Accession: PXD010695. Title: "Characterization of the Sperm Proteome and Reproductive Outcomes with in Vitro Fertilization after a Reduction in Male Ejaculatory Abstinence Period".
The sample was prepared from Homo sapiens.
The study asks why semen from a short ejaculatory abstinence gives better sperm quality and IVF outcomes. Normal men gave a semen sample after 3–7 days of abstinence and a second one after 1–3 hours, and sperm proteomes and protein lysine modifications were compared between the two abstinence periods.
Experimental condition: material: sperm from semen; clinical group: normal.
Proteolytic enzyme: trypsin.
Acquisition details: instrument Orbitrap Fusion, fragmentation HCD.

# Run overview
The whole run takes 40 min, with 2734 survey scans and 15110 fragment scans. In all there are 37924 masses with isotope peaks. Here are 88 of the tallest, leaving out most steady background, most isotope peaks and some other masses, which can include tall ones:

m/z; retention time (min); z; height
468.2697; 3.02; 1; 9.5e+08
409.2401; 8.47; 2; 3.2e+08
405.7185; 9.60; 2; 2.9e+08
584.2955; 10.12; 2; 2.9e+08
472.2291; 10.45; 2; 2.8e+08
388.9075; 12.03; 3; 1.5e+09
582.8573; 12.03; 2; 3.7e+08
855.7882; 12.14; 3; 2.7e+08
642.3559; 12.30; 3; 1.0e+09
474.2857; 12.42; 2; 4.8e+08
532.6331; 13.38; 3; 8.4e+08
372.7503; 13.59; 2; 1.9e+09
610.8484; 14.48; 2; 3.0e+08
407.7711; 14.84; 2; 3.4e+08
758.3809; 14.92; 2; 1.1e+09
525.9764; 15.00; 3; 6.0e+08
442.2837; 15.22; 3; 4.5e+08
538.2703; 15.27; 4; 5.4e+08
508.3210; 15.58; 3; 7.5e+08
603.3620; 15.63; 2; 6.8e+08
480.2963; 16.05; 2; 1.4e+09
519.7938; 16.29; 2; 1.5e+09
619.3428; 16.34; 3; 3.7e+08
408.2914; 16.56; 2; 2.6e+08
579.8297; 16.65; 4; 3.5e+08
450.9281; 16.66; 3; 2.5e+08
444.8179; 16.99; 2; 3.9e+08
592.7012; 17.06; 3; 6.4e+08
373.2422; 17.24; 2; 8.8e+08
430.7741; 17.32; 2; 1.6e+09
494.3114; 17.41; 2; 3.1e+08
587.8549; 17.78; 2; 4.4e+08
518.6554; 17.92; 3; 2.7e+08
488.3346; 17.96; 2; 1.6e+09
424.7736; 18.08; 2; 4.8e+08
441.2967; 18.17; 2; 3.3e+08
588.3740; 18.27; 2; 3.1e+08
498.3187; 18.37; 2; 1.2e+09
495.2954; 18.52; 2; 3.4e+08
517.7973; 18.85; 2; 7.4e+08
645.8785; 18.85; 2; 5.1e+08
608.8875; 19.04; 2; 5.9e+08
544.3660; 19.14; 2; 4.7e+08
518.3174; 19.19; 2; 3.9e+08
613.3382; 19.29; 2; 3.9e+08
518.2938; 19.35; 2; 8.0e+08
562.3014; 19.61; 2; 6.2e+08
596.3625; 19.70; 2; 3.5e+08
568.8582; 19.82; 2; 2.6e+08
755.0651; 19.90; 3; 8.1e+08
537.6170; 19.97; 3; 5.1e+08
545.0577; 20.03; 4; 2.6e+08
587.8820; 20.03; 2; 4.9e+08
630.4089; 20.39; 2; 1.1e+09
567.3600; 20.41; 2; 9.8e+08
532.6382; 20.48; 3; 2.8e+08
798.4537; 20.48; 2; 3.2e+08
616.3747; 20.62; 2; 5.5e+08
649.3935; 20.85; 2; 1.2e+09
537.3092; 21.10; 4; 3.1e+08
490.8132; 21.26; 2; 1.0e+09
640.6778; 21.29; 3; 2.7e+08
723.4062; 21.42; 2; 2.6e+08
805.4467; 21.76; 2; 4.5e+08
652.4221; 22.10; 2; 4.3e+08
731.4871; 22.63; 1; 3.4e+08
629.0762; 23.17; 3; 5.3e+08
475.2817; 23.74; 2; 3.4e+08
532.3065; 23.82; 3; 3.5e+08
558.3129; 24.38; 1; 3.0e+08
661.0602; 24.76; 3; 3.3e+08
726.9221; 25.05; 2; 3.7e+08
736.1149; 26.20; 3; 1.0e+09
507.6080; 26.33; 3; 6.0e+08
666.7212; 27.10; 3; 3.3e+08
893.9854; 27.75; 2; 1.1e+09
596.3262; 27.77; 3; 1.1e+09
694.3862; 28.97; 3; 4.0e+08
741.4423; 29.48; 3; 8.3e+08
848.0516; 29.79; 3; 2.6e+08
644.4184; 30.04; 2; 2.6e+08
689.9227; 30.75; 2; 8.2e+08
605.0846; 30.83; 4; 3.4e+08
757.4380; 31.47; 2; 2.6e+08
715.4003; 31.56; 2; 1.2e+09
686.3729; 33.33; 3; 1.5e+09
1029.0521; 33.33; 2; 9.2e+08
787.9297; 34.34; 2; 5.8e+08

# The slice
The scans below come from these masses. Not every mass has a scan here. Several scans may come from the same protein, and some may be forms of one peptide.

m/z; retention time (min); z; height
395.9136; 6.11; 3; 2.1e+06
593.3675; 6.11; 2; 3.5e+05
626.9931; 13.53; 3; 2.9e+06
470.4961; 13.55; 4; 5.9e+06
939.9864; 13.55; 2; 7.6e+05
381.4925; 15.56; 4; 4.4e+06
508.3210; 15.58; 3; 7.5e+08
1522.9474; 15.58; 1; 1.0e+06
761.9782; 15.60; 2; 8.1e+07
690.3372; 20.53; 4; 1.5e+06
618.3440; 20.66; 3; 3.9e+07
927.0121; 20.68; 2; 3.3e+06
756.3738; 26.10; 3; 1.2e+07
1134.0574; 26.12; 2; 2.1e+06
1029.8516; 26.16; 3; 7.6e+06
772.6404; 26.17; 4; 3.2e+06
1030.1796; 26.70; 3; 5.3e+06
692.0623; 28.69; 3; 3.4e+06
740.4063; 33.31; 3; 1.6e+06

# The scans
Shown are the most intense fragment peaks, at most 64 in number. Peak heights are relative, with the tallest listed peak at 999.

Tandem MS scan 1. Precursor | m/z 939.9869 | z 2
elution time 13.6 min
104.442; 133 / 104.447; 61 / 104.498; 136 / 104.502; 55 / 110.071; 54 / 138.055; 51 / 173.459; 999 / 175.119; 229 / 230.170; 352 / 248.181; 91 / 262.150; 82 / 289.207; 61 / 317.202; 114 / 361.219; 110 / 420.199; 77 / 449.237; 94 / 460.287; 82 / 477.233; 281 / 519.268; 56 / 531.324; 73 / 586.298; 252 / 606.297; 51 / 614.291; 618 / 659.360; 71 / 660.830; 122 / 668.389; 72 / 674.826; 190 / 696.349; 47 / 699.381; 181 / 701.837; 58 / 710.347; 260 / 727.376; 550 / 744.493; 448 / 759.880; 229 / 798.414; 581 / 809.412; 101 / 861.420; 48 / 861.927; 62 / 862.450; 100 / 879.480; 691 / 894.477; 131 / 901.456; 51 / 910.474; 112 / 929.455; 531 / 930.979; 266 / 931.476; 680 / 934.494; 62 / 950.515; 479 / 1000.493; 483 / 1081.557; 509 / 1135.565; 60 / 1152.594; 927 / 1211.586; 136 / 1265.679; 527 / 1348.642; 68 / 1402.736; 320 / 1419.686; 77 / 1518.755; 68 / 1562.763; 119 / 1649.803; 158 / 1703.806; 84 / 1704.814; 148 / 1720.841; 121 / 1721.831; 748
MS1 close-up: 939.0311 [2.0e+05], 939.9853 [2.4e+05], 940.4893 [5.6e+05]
Fragment annotation: 110.071 (immonium H) | 175.119 (y1) | 230.170 (cleaved tag) | 262.150 (y2) | 289.207 (a1) | 317.202 (b1) | 361.219 (y3) | 420.199 (int APNH) | 449.237 (a2) | 460.287 (y4) | 477.233 (b2) | 519.268 (int PNHAV) | 531.324 (y5) | 586.298 (a3) | 606.297 (b9²⁺) | 614.291 (b3) | 668.389 (y6) | 674.826 (b10²⁺) | 699.381 (a4) | 701.837 (b11-NH3²⁺) | 710.347 (b11²⁺) | 727.376 (b4) | 759.880 (b12²⁺) | 798.414 (b5) | 809.412 (b13²⁺) | 862.450 (y8-NH3) | 879.480 (y8) | 901.456 (a6) | 929.455 (b6) | 930.979 (prec-H2O²⁺) | 931.476 (prec-NH3²⁺) | 950.515 (y9) | 1000.493 (b7) | 1081.557 (y10) | 1135.565 (y11-NH3) | 1152.594 (y11) | 1211.586 (b9) | 1265.679 (y12) | 1348.642 (b10) | 1402.736 (y13) | 1419.686 (b11) | 1518.755 (b12) | 1562.763 (y14)
Sequences that fit:
- (+229.16)-SC(+57.02)HLAMAPNHAVVSR (confidence 99%)
Source protein: Lactotransferrin (LTF, P02788)

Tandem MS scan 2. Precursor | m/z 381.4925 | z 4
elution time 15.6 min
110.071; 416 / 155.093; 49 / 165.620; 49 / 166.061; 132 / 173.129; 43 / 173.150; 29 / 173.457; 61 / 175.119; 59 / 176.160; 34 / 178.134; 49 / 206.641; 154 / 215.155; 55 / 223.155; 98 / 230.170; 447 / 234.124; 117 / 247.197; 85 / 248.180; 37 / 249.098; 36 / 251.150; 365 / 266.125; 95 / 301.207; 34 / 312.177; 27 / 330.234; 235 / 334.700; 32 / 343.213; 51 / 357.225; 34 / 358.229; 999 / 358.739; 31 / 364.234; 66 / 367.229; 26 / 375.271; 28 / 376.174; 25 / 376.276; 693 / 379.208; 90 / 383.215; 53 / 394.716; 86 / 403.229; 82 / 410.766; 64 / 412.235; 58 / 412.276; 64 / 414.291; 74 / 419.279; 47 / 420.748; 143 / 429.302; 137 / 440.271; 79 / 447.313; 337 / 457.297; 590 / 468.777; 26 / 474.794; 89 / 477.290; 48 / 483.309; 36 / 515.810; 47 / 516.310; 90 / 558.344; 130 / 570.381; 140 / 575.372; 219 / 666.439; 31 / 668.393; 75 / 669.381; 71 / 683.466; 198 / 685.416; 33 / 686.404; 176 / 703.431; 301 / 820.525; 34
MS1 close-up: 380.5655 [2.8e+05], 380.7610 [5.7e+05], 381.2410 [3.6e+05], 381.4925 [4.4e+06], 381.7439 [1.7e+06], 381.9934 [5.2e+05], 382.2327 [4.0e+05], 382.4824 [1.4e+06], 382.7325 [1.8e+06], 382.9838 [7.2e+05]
Fragment annotation: 110.071 (immonium H) | 223.155 (int LH-CO) | 230.170 (cleaved tag) | 251.150 (int LH) | 266.125 (int HQ) | 330.234 (a1) | 358.229 (b1) | 364.234 (int LLH) | 376.276 (y1) | 379.208 (int LHQ) | 410.766 (b5²⁺) | 412.235 (y5-NH3²⁺) | 420.748 (y5²⁺) | 429.302 (a2) | 440.271 (b2-NH3) | 447.313 (y2) | 457.297 (b2) | 468.777 (y6-NH3²⁺) | 474.794 (b6²⁺) | 477.290 (y6²⁺) | 558.344 (y3-NH3) | 570.381 (b3) | 575.372 (y3) | 666.439 (b4-NH3) | 683.466 (b4) | 685.416 (y4-H2O) | 686.404 (y4-NH3) | 703.431 (y4) | 820.525 (b5)
Sequences that fit:
- (+229.16)-QVLLHQQAK(+229.16) (confidence 99%)
Source protein: Lactotransferrin (LTF, P02788)

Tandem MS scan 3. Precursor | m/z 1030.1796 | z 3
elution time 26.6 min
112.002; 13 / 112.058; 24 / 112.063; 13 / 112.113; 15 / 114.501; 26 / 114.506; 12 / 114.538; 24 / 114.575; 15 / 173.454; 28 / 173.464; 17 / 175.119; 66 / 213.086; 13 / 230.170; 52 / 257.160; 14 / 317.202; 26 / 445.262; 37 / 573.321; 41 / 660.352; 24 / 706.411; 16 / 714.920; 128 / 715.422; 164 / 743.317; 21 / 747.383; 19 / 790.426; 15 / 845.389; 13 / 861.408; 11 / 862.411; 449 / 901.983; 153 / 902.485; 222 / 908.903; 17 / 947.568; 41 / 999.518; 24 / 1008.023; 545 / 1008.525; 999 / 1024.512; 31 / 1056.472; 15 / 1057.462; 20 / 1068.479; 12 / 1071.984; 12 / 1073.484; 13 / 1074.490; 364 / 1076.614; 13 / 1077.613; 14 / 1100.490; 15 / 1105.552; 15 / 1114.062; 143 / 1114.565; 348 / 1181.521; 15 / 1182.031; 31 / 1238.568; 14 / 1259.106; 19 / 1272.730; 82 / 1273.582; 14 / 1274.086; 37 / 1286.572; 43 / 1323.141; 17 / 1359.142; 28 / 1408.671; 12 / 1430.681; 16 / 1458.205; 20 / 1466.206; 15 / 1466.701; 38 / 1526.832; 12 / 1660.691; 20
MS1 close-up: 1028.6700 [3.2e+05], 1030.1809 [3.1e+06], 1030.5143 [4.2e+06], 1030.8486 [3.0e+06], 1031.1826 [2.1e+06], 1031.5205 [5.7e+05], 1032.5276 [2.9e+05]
Fragment annotation: 175.119 (y1) | 213.086 (int DP) | 230.170 (cleaved tag) | 257.160 (y2-NH3) | 317.202 (b1) | 445.262 (b2) | 573.321 (b3) | 660.352 (b4) | 706.411 (y13-NH3²⁺) | 714.920 (y13²⁺) | 715.422 (y13²⁺ M+1) | 743.317 (int PN(+0.98)C(+57.02)VDR) | 747.383 (b5) | 845.389 (b6-NH3) | 862.411 (b6) | 901.983 (y16²⁺) | 902.485 (y16²⁺ M+1) | 908.903 (b14²⁺) | 947.568 (y9) | 999.518 (y18-NH3²⁺) | 1008.023 (y18²⁺) | 1008.525 (y18²⁺ M+1) | 1024.512 (prec-NH3³⁺) | 1056.472 (b8-H2O) | 1057.462 (b8-NH3) | 1074.490 (b8) | 1076.614 (y10) | 1077.613 (y10 M+1) | 1105.552 (y20-NH3²⁺) | 1114.062 (y20²⁺) | 1114.565 (y20²⁺ M+1) | 1181.521 (b19²⁺) | 1182.031 (b19²⁺ M+1) | 1272.730 (y12) | 1273.582 (b21²⁺) | 1274.086 (b21²⁺ M+1) | 1286.572 (b10) | 1526.832 (y14-NH3) | 1660.691 (b13)
Sequences that fit:
- (+229.16)-SQQSSDPDPN(+0.98)C(+57.02)VDRPVEGYLAVAVVR (confidence 98%)
Source protein: Lactotransferrin (LTF, P02788)

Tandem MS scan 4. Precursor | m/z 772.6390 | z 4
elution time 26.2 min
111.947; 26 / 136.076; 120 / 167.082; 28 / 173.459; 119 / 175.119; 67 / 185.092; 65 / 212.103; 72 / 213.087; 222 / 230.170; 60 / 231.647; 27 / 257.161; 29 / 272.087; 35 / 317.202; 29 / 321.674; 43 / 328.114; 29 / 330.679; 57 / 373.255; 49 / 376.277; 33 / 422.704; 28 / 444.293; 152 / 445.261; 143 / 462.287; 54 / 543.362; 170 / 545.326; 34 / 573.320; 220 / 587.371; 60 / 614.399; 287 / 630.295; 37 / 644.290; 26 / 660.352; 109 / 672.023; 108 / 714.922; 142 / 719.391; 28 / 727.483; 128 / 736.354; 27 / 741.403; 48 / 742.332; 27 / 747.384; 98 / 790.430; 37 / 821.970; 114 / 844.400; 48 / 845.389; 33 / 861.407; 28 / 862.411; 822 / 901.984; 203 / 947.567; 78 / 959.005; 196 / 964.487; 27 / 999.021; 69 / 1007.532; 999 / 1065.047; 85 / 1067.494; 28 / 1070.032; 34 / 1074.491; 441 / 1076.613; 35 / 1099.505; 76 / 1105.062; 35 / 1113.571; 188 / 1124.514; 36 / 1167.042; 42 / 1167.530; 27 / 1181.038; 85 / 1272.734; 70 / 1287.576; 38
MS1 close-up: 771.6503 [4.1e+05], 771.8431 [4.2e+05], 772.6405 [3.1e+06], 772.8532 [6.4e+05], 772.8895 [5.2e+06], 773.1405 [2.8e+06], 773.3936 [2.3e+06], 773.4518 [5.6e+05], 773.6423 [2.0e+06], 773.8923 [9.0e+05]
Compared with scan 3, the neutral mass is about 0.99 Da lighter. Recurring here: scan 3's b6, b8, y1, y9, y10, y12, y13²⁺ and y16²⁺. Shifted by that mass, divided by the ion's charge: that scan's b19²⁺ to 1181.038, y18²⁺ to 1007.532, y20²⁺ to 1113.571.
Fragment annotation: 136.076 (immonium Y) | 175.119 (y1) | 185.092 (int DP-CO) | 212.103 (int PN) | 213.087 (int DP) | 230.170 (cleaved tag) | 257.161 (y2-NH3) | 317.202 (b1) | 328.114 (int DPD) | 373.255 (y3) | 444.293 (y4) | 445.261 (b2) | 543.362 (y5) | 545.326 (a3) | 573.320 (b3) | 614.399 (y6) | 660.352 (b4) | 672.023 (y18³⁺) | 714.922 (y13²⁺) | 719.391 (a5) | 727.483 (y7) | 742.332 (int PNC(+57.02)VDR) | 747.384 (b5) | 821.970 (y15²⁺) | 844.400 (b6-H2O) | 845.389 (b6-NH3) | 862.411 (b6) | 901.984 (y16²⁺) | 947.567 (y9) | 959.005 (y17²⁺) | 999.021 (y18-NH3²⁺) | 1007.532 (y18²⁺) | 1065.047 (y19²⁺) | 1074.491 (b8) | 1076.613 (y10) | 1099.505 (b18²⁺) | 1105.062 (y20-NH3²⁺) | 1113.571 (y20²⁺) | 1181.038 (b19²⁺) | 1272.734 (y12)
Sequences that fit:
- (+229.16)-SQQSSDPDPNC(+57.02)VDRPVEGYLAVAVVR (confidence 99%)
Source protein: Lactotransferrin (LTF, P02788)

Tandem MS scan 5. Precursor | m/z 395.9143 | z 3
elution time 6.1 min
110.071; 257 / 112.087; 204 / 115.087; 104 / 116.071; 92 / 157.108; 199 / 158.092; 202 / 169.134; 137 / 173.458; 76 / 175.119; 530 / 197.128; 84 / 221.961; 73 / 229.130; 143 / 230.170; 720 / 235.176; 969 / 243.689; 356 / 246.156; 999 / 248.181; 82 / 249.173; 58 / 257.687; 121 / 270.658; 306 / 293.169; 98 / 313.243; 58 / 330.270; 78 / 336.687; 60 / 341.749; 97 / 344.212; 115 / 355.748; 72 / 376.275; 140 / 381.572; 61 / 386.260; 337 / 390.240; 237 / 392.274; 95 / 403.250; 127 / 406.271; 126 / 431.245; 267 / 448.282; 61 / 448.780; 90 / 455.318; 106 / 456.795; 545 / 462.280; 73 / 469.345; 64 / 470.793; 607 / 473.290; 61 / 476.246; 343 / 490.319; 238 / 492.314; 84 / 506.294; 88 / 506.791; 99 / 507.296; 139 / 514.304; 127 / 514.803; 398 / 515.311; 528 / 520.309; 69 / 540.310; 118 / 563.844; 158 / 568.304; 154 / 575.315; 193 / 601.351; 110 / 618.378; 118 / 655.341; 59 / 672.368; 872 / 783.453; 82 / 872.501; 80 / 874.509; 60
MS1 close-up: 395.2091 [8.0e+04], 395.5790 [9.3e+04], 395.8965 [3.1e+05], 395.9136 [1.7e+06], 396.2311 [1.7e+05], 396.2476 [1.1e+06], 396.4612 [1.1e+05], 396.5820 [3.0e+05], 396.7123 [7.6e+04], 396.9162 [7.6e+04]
Fragment annotation: 112.087 (immonium R-NH3) | 157.108 (y1-H2O) | 158.092 (y1-NH3) | 175.119 (y1) | 229.130 (y2-NH3) | 230.170 (cleaved tag) | 246.156 (y2) | 249.173 (b2-NH3²⁺) | 257.687 (b2²⁺) | 336.687 (y6²⁺) | 355.748 (b4²⁺) | 390.240 (prec-NH3³⁺) | 406.271 (b5²⁺) | 462.280 (b6-NH3²⁺) | 470.793 (b6²⁺) | 476.246 (y4) | 515.311 (y7²⁺) | 575.315 (y5) | 655.341 (y6-NH3) | 672.368 (y6)
Sequences that fit:
- RK(+229.16)PVTEAR (confidence 99%)
Source protein: Lactotransferrin (LTF, P02788)

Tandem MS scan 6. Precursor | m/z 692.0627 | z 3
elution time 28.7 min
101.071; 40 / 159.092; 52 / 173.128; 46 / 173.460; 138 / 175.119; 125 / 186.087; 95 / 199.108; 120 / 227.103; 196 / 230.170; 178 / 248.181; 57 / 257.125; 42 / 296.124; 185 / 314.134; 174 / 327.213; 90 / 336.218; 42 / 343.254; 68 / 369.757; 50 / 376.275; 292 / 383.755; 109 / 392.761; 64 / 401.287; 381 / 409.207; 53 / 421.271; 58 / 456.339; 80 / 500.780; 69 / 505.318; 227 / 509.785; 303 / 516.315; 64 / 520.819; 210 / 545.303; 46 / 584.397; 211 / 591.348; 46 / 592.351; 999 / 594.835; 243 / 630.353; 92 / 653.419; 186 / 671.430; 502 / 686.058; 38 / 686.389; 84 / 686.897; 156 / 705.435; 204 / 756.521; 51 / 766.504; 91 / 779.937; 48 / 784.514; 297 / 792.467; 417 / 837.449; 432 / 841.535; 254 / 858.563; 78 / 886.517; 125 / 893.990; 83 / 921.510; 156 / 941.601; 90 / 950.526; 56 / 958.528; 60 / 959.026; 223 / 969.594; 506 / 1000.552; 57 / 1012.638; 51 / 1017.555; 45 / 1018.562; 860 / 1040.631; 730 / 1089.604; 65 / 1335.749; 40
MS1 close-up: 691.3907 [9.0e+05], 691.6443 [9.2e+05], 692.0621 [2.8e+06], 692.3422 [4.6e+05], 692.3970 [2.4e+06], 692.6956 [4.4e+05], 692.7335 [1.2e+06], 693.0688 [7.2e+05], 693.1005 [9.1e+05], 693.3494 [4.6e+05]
Fragment annotation: 159.092 (immonium W) | 175.119 (y1) | 230.170 (cleaved tag) | 401.287 (y3) | 516.315 (y4) | 594.835 (b7²⁺) | 630.353 (b8²⁺) | 686.058 (prec-H2O³⁺) | 686.389 (prec-NH3³⁺) | 686.897 (b9²⁺) | 779.937 (b10²⁺) | 837.449 (b11²⁺) | 886.517 (y7) | 893.990 (b12²⁺) | 950.526 (b13²⁺)
Sequences that fit:
- (+229.16)-SVNGK(+229.16)EDAIWN(+0.98)LLR (confidence 99%)
Source protein: Lactotransferrin (LTF, P02788)

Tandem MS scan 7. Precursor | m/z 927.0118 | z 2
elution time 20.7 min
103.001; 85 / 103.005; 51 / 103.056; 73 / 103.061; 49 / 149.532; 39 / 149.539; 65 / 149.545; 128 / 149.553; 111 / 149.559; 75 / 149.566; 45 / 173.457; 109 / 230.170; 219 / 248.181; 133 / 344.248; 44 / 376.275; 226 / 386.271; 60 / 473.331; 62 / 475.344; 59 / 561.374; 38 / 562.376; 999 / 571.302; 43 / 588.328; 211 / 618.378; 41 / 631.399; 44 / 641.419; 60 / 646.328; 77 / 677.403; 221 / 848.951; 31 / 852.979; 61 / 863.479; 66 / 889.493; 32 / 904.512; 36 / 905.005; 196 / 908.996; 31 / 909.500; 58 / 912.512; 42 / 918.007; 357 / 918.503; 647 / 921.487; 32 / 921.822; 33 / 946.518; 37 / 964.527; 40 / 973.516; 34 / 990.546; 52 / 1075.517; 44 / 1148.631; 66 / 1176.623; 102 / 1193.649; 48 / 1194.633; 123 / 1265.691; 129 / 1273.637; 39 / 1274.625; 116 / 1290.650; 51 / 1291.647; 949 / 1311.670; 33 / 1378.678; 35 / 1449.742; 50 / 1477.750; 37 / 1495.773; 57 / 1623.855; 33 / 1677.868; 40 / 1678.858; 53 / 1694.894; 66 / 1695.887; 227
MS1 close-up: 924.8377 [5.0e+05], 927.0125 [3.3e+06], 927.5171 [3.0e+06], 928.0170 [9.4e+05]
Fragment annotation: 230.170 (cleaved tag) | 376.275 (y1) | 386.271 (b1) | 475.344 (y2) | 562.376 (y3) | 571.302 (b3-NH3) | 588.328 (b3) | 646.328 (b9²⁺) | 677.403 (y4) | 863.479 (y5) | 889.493 (b6) | 918.007 (prec-H2O²⁺) | 918.503 (prec-NH3²⁺) | 946.518 (y6-H2O) | 964.527 (y6) | 973.516 (b7-NH3) | 990.546 (b7) | 1148.631 (a8) | 1176.623 (b8) | 1265.691 (y9) | 1273.637 (b9-H2O) | 1274.625 (b9-NH3) | 1291.647 (b9) | 1378.678 (b10) | 1449.742 (y11-H2O) | 1477.750 (b11)
Sequences that fit:
- (+229.16)-RSDTSLTWN(+0.98)SVK(+229.16) (confidence 99%)
Source protein: Lactotransferrin (LTF, P02788)

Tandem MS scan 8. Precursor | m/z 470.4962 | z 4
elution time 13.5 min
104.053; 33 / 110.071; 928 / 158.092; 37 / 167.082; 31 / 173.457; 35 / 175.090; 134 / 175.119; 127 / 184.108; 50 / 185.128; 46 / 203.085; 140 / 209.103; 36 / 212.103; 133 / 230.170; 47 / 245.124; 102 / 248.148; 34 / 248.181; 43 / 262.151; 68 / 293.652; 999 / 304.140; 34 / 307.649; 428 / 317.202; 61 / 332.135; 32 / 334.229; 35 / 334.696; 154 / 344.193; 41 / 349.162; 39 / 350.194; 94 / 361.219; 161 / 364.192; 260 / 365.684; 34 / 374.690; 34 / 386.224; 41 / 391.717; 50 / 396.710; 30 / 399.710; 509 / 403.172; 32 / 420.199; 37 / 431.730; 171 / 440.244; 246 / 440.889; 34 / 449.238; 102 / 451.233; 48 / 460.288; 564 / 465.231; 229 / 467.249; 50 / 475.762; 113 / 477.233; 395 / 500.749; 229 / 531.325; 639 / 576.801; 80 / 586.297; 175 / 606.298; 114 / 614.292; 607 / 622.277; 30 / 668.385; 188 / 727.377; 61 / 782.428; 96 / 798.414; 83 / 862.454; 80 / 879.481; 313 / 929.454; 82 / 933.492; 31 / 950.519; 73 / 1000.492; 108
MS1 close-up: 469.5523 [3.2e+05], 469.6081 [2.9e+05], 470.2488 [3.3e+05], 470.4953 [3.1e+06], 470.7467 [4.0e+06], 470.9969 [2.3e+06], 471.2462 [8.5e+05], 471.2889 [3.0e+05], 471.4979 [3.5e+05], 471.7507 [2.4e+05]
The same neutral mass as scan 1, at another charge and at about the same time. The peaks in common include that scan's y1, y2, y3, y4, y5, y6, y8 and y9.
Fragment annotation: 104.053 (immonium M) | 110.071 (immonium H) | 158.092 (y1-NH3) | 175.090 (int AM-CO) | 175.119 (y1) | 184.108 (int PN-CO) | 185.128 (int LA) | 203.085 (int AM) | 209.103 (int HA) | 212.103 (int PN) | 230.170 (cleaved tag) | 245.124 (y2-NH3) | 262.151 (y2) | 307.649 (b3²⁺) | 317.202 (b1) | 334.696 (y6²⁺) | 344.193 (y3-NH3) | 349.162 (int PNH) | 361.219 (y3) | 364.192 (b4²⁺) | 391.717 (y7²⁺) | 399.710 (b5²⁺) | 420.199 (int APNH) | 431.730 (y8-NH3²⁺) | 440.244 (y8²⁺) | 449.238 (a2) | 460.288 (y4) | 465.231 (b6²⁺) | 467.249 (y9-NH3²⁺) | 475.762 (y9²⁺) | 477.233 (b2) | 500.749 (b7²⁺) | 531.325 (y5) | 576.801 (y11²⁺) | 586.297 (a3) | 606.298 (b9²⁺) | 614.292 (b3) | 668.385 (y6) | 727.377 (b4) | 782.428 (y7) | 798.414 (b5) | 862.454 (y8-NH3) | 879.481 (y8) | 929.454 (b6) | 933.492 (y9-NH3) | 950.519 (y9) | 1000.492 (b7)
Sequences that fit:
- (+229.16)-SC(+57.02)HLAMAPNHAVVSR (confidence 99%)
Source protein: Lactotransferrin (LTF, P02788)

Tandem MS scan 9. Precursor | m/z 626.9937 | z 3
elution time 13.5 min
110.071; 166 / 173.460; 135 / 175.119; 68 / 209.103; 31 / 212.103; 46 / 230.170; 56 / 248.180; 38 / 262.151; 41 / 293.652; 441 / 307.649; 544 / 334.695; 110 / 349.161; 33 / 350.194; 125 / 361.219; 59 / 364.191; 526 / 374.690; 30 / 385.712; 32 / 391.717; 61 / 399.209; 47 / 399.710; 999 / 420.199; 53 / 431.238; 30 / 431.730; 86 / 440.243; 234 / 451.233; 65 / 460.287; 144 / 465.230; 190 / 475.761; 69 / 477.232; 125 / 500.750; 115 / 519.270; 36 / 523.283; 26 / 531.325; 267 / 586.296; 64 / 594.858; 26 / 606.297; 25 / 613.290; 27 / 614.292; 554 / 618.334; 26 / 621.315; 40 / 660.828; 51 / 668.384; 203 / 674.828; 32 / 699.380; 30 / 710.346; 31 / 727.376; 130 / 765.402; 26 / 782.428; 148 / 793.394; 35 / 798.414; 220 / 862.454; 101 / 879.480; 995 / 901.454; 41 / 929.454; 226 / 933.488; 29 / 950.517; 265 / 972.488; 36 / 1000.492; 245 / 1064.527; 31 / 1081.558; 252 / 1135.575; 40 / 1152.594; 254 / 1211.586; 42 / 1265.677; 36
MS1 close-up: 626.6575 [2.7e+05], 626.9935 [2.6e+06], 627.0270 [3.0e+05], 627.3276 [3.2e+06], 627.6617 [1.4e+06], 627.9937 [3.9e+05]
The same neutral mass as scan 1, in a different charge state and at about the same time. The peaks in common include scan 1's y4, y5, y6, y8, y9, y10, y11 and y12.
Fragment annotation: 110.071 (immonium H) | 175.119 (y1) | 209.103 (int HA) | 212.103 (int PN) | 230.170 (cleaved tag) | 262.151 (y2) | 307.649 (b3²⁺) | 334.695 (y6²⁺) | 349.161 (int PNH) | 361.219 (y3) | 364.191 (b4²⁺) | 391.717 (y7²⁺) | 399.710 (b5²⁺) | 420.199 (int APNH) | 431.238 (y8-H2O²⁺) | 431.730 (y8-NH3²⁺) | 440.243 (y8²⁺) | 460.287 (y4) | 465.230 (b6²⁺) | 475.761 (y9²⁺) | 477.232 (b2) | 500.750 (b7²⁺) | 519.270 (int PNHAV) | 531.325 (y5) | 586.296 (a3) | 606.297 (b9²⁺) | 614.292 (b3) | 618.334 (int PNHAVV) | 621.315 (prec-NH3³⁺) | 668.384 (y6) | 674.828 (b10²⁺) | 699.380 (a4) | 710.346 (b11²⁺) | 727.376 (b4) | 765.402 (y7-NH3) | 782.428 (y7) | 798.414 (b5) | 862.454 (y8-NH3) | 879.480 (y8) | 901.454 (a6) | 929.454 (b6) | 933.488 (y9-NH3) | 950.517 (y9) | 1000.492 (b7) | 1064.527 (y10-NH3) | 1081.558 (y10) | 1135.575 (y11-NH3) | 1152.594 (y11) | 1211.586 (b9) | 1265.677 (y12)
Sequences that fit:
- (+229.16)-SC(+57.02)HLAMAPNHAVVSR (confidence 99%)
Source protein: Lactotransferrin (LTF, P02788)

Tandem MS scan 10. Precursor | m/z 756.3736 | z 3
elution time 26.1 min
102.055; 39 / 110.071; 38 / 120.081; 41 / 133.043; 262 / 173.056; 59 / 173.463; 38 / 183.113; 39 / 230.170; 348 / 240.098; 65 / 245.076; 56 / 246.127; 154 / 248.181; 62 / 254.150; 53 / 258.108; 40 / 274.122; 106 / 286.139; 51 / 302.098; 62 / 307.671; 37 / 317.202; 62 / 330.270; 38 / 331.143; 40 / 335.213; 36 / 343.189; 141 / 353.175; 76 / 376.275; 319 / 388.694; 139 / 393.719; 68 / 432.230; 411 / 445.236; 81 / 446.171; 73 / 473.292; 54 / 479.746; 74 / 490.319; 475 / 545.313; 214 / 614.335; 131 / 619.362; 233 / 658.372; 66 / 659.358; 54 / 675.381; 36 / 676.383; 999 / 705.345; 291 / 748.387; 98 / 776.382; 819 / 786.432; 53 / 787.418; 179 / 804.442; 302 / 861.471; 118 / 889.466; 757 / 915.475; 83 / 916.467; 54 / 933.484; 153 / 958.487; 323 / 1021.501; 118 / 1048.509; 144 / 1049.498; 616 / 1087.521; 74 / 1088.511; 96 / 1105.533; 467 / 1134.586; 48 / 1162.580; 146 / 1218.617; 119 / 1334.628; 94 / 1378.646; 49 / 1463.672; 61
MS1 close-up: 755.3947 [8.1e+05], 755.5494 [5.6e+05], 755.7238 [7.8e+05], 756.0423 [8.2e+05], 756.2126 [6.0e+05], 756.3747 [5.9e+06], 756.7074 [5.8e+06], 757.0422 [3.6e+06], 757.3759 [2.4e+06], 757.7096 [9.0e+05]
Fragment annotation: 102.055 (immonium E) | 133.043 (immonium C(cam)) | 173.056 (int GD) | 230.170 (cleaved tag) | 240.098 (int EQ-H2O) | 245.076 (int DE) | 246.127 (int LC(+57.02)-CO) | 258.108 (int EQ) | 274.122 (int LC(+57.02)) | 286.139 (int IGD) | 302.098 (int GDE) | 317.202 (b1) | 331.143 (int C(+57.02)IG) | 376.275 (y1) | 393.719 (y5-H2O²⁺) | 432.230 (b2) | 446.171 (int C(+57.02)IGD) | 473.292 (y2-NH3) | 490.319 (y2) | 545.313 (b3) | 619.362 (y3) | 658.372 (y4-H2O) | 659.358 (y4-NH3) | 676.383 (y4) | 705.345 (b4) | 748.387 (a5) | 776.382 (b5) | 786.432 (y5-H2O) | 787.418 (y5-NH3) | 804.442 (y5) | 861.471 (a6) | 889.466 (b6) | 915.475 (y6-H2O) | 933.484 (y6) | 1021.501 (a7) | 1048.509 (y7) | 1049.498 (b7) | 1087.521 (y8-H2O) | 1088.511 (y8-NH3) | 1105.533 (y8) | 1134.586 (a8) | 1162.580 (b8) | 1218.617 (y9) | 1334.628 (b10) | 1378.646 (y10) | 1463.672 (b11)
Sequences that fit:
- (+229.16)-SN(+0.98)LC(+57.02)ALC(+57.02)IGDEQGENK(+229.16) (confidence 99%)
Source protein: Lactotransferrin (LTF, P02788)

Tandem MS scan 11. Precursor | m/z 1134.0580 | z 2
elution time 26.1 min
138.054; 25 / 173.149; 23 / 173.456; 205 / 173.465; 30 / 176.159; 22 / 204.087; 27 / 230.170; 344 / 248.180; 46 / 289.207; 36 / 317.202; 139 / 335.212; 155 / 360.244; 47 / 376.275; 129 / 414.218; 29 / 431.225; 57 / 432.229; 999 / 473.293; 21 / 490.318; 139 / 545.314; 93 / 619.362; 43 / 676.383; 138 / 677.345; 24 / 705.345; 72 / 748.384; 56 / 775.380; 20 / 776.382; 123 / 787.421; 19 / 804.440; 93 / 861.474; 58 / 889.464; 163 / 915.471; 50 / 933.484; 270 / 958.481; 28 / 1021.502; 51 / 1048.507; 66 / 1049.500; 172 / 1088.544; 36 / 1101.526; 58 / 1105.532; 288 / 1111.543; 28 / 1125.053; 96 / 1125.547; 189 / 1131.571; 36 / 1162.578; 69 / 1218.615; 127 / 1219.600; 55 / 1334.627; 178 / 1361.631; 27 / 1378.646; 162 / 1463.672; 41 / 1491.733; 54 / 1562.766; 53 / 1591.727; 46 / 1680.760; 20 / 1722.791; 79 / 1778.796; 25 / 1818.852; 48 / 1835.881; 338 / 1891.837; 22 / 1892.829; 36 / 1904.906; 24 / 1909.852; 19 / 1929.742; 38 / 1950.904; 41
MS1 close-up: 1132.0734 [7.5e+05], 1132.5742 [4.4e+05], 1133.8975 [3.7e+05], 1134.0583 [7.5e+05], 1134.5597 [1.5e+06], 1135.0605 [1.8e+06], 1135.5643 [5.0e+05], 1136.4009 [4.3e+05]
The same neutral mass as scan 10, in a different charge state and at about the same time. Shared peaks include scan 10's y3, y4, y5, y6, y7, y8, y9 and y10.
Fragment annotation: 230.170 (cleaved tag) | 289.207 (a1) | 317.202 (b1) | 376.275 (y1) | 414.218 (b2-H2O) | 432.229 (b2) | 473.293 (y2-NH3) | 490.318 (y2) | 545.314 (b3) | 619.362 (y3) | 676.383 (y4) | 677.345 (a4) | 705.345 (b4) | 748.384 (a5) | 776.382 (b5) | 787.421 (y5-NH3) | 804.440 (y5) | 861.474 (a6) | 889.464 (b6) | 915.471 (y6-H2O) | 933.484 (y6) | 1021.502 (a7) | 1048.507 (y7) | 1049.500 (b7) | 1105.532 (y8) | 1125.053 (prec-H2O²⁺) | 1125.547 (prec-NH3²⁺) | 1162.578 (b8) | 1218.615 (y9) | 1219.600 (b9) | 1334.627 (b10) | 1361.631 (y10-NH3) | 1378.646 (y10) | 1463.672 (b11) | 1491.733 (y11) | 1562.766 (y12) | 1591.727 (b12) | 1722.791 (y13) | 1818.852 (y14-NH3) | 1835.881 (y14) | 1891.837 (b15) | 1892.829 (b15 M+1) | 1950.904 (y15)
Sequences that fit:
- (+229.16)-SN(+0.98)LC(+57.02)ALC(+57.02)IGDEQGENK(+229.16) (confidence 99%)
Source protein: Lactotransferrin (LTF, P02788)

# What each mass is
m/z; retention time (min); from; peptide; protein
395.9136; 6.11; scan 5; RK(+229.16)PVTEAR; LTF
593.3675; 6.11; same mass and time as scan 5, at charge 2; RK(+229.16)PVTEAR; LTF
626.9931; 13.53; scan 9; (+229.16)-SC(+57.02)HLAMAPNHAVVSR; LTF
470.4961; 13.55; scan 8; (+229.16)-SC(+57.02)HLAMAPNHAVVSR; LTF
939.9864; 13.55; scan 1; (+229.16)-SC(+57.02)HLAMAPNHAVVSR; LTF
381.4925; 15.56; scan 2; (+229.16)-QVLLHQQAK(+229.16); LTF
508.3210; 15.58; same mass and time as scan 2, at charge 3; (+229.16)-QVLLHQQAK(+229.16); LTF
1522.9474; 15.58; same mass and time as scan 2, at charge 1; (+229.16)-QVLLHQQAK(+229.16); LTF
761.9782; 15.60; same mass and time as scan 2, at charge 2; (+229.16)-QVLLHQQAK(+229.16); LTF
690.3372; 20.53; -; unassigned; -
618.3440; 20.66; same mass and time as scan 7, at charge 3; (+229.16)-RSDTSLTWN(+0.98)SVK(+229.16); LTF
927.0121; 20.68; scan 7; (+229.16)-RSDTSLTWN(+0.98)SVK(+229.16); LTF
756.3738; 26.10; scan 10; (+229.16)-SN(+0.98)LC(+57.02)ALC(+57.02)IGDEQGENK(+229.16); LTF
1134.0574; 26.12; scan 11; (+229.16)-SN(+0.98)LC(+57.02)ALC(+57.02)IGDEQGENK(+229.16); LTF
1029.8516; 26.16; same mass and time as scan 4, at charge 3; (+229.16)-SQQSSDPDPNC(+57.02)VDRPVEGYLAVAVVR; LTF
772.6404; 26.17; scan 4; (+229.16)-SQQSSDPDPNC(+57.02)VDRPVEGYLAVAVVR; LTF
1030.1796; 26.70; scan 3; (+229.16)-SQQSSDPDPN(+0.98)C(+57.02)VDRPVEGYLAVAVVR; LTF
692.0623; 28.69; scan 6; (+229.16)-SVNGK(+229.16)EDAIWN(+0.98)LLR; LTF
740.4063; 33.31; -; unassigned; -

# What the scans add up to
- Scans 1, 2, 3, 4, 5, 6, 7, 8, 9, 10 and 11: 7 peptides of Lactotransferrin (LTF, P02788). These scans cover residues 278-291, 436-473, 520-535, 599-621 and 630-638 of its 710 residues.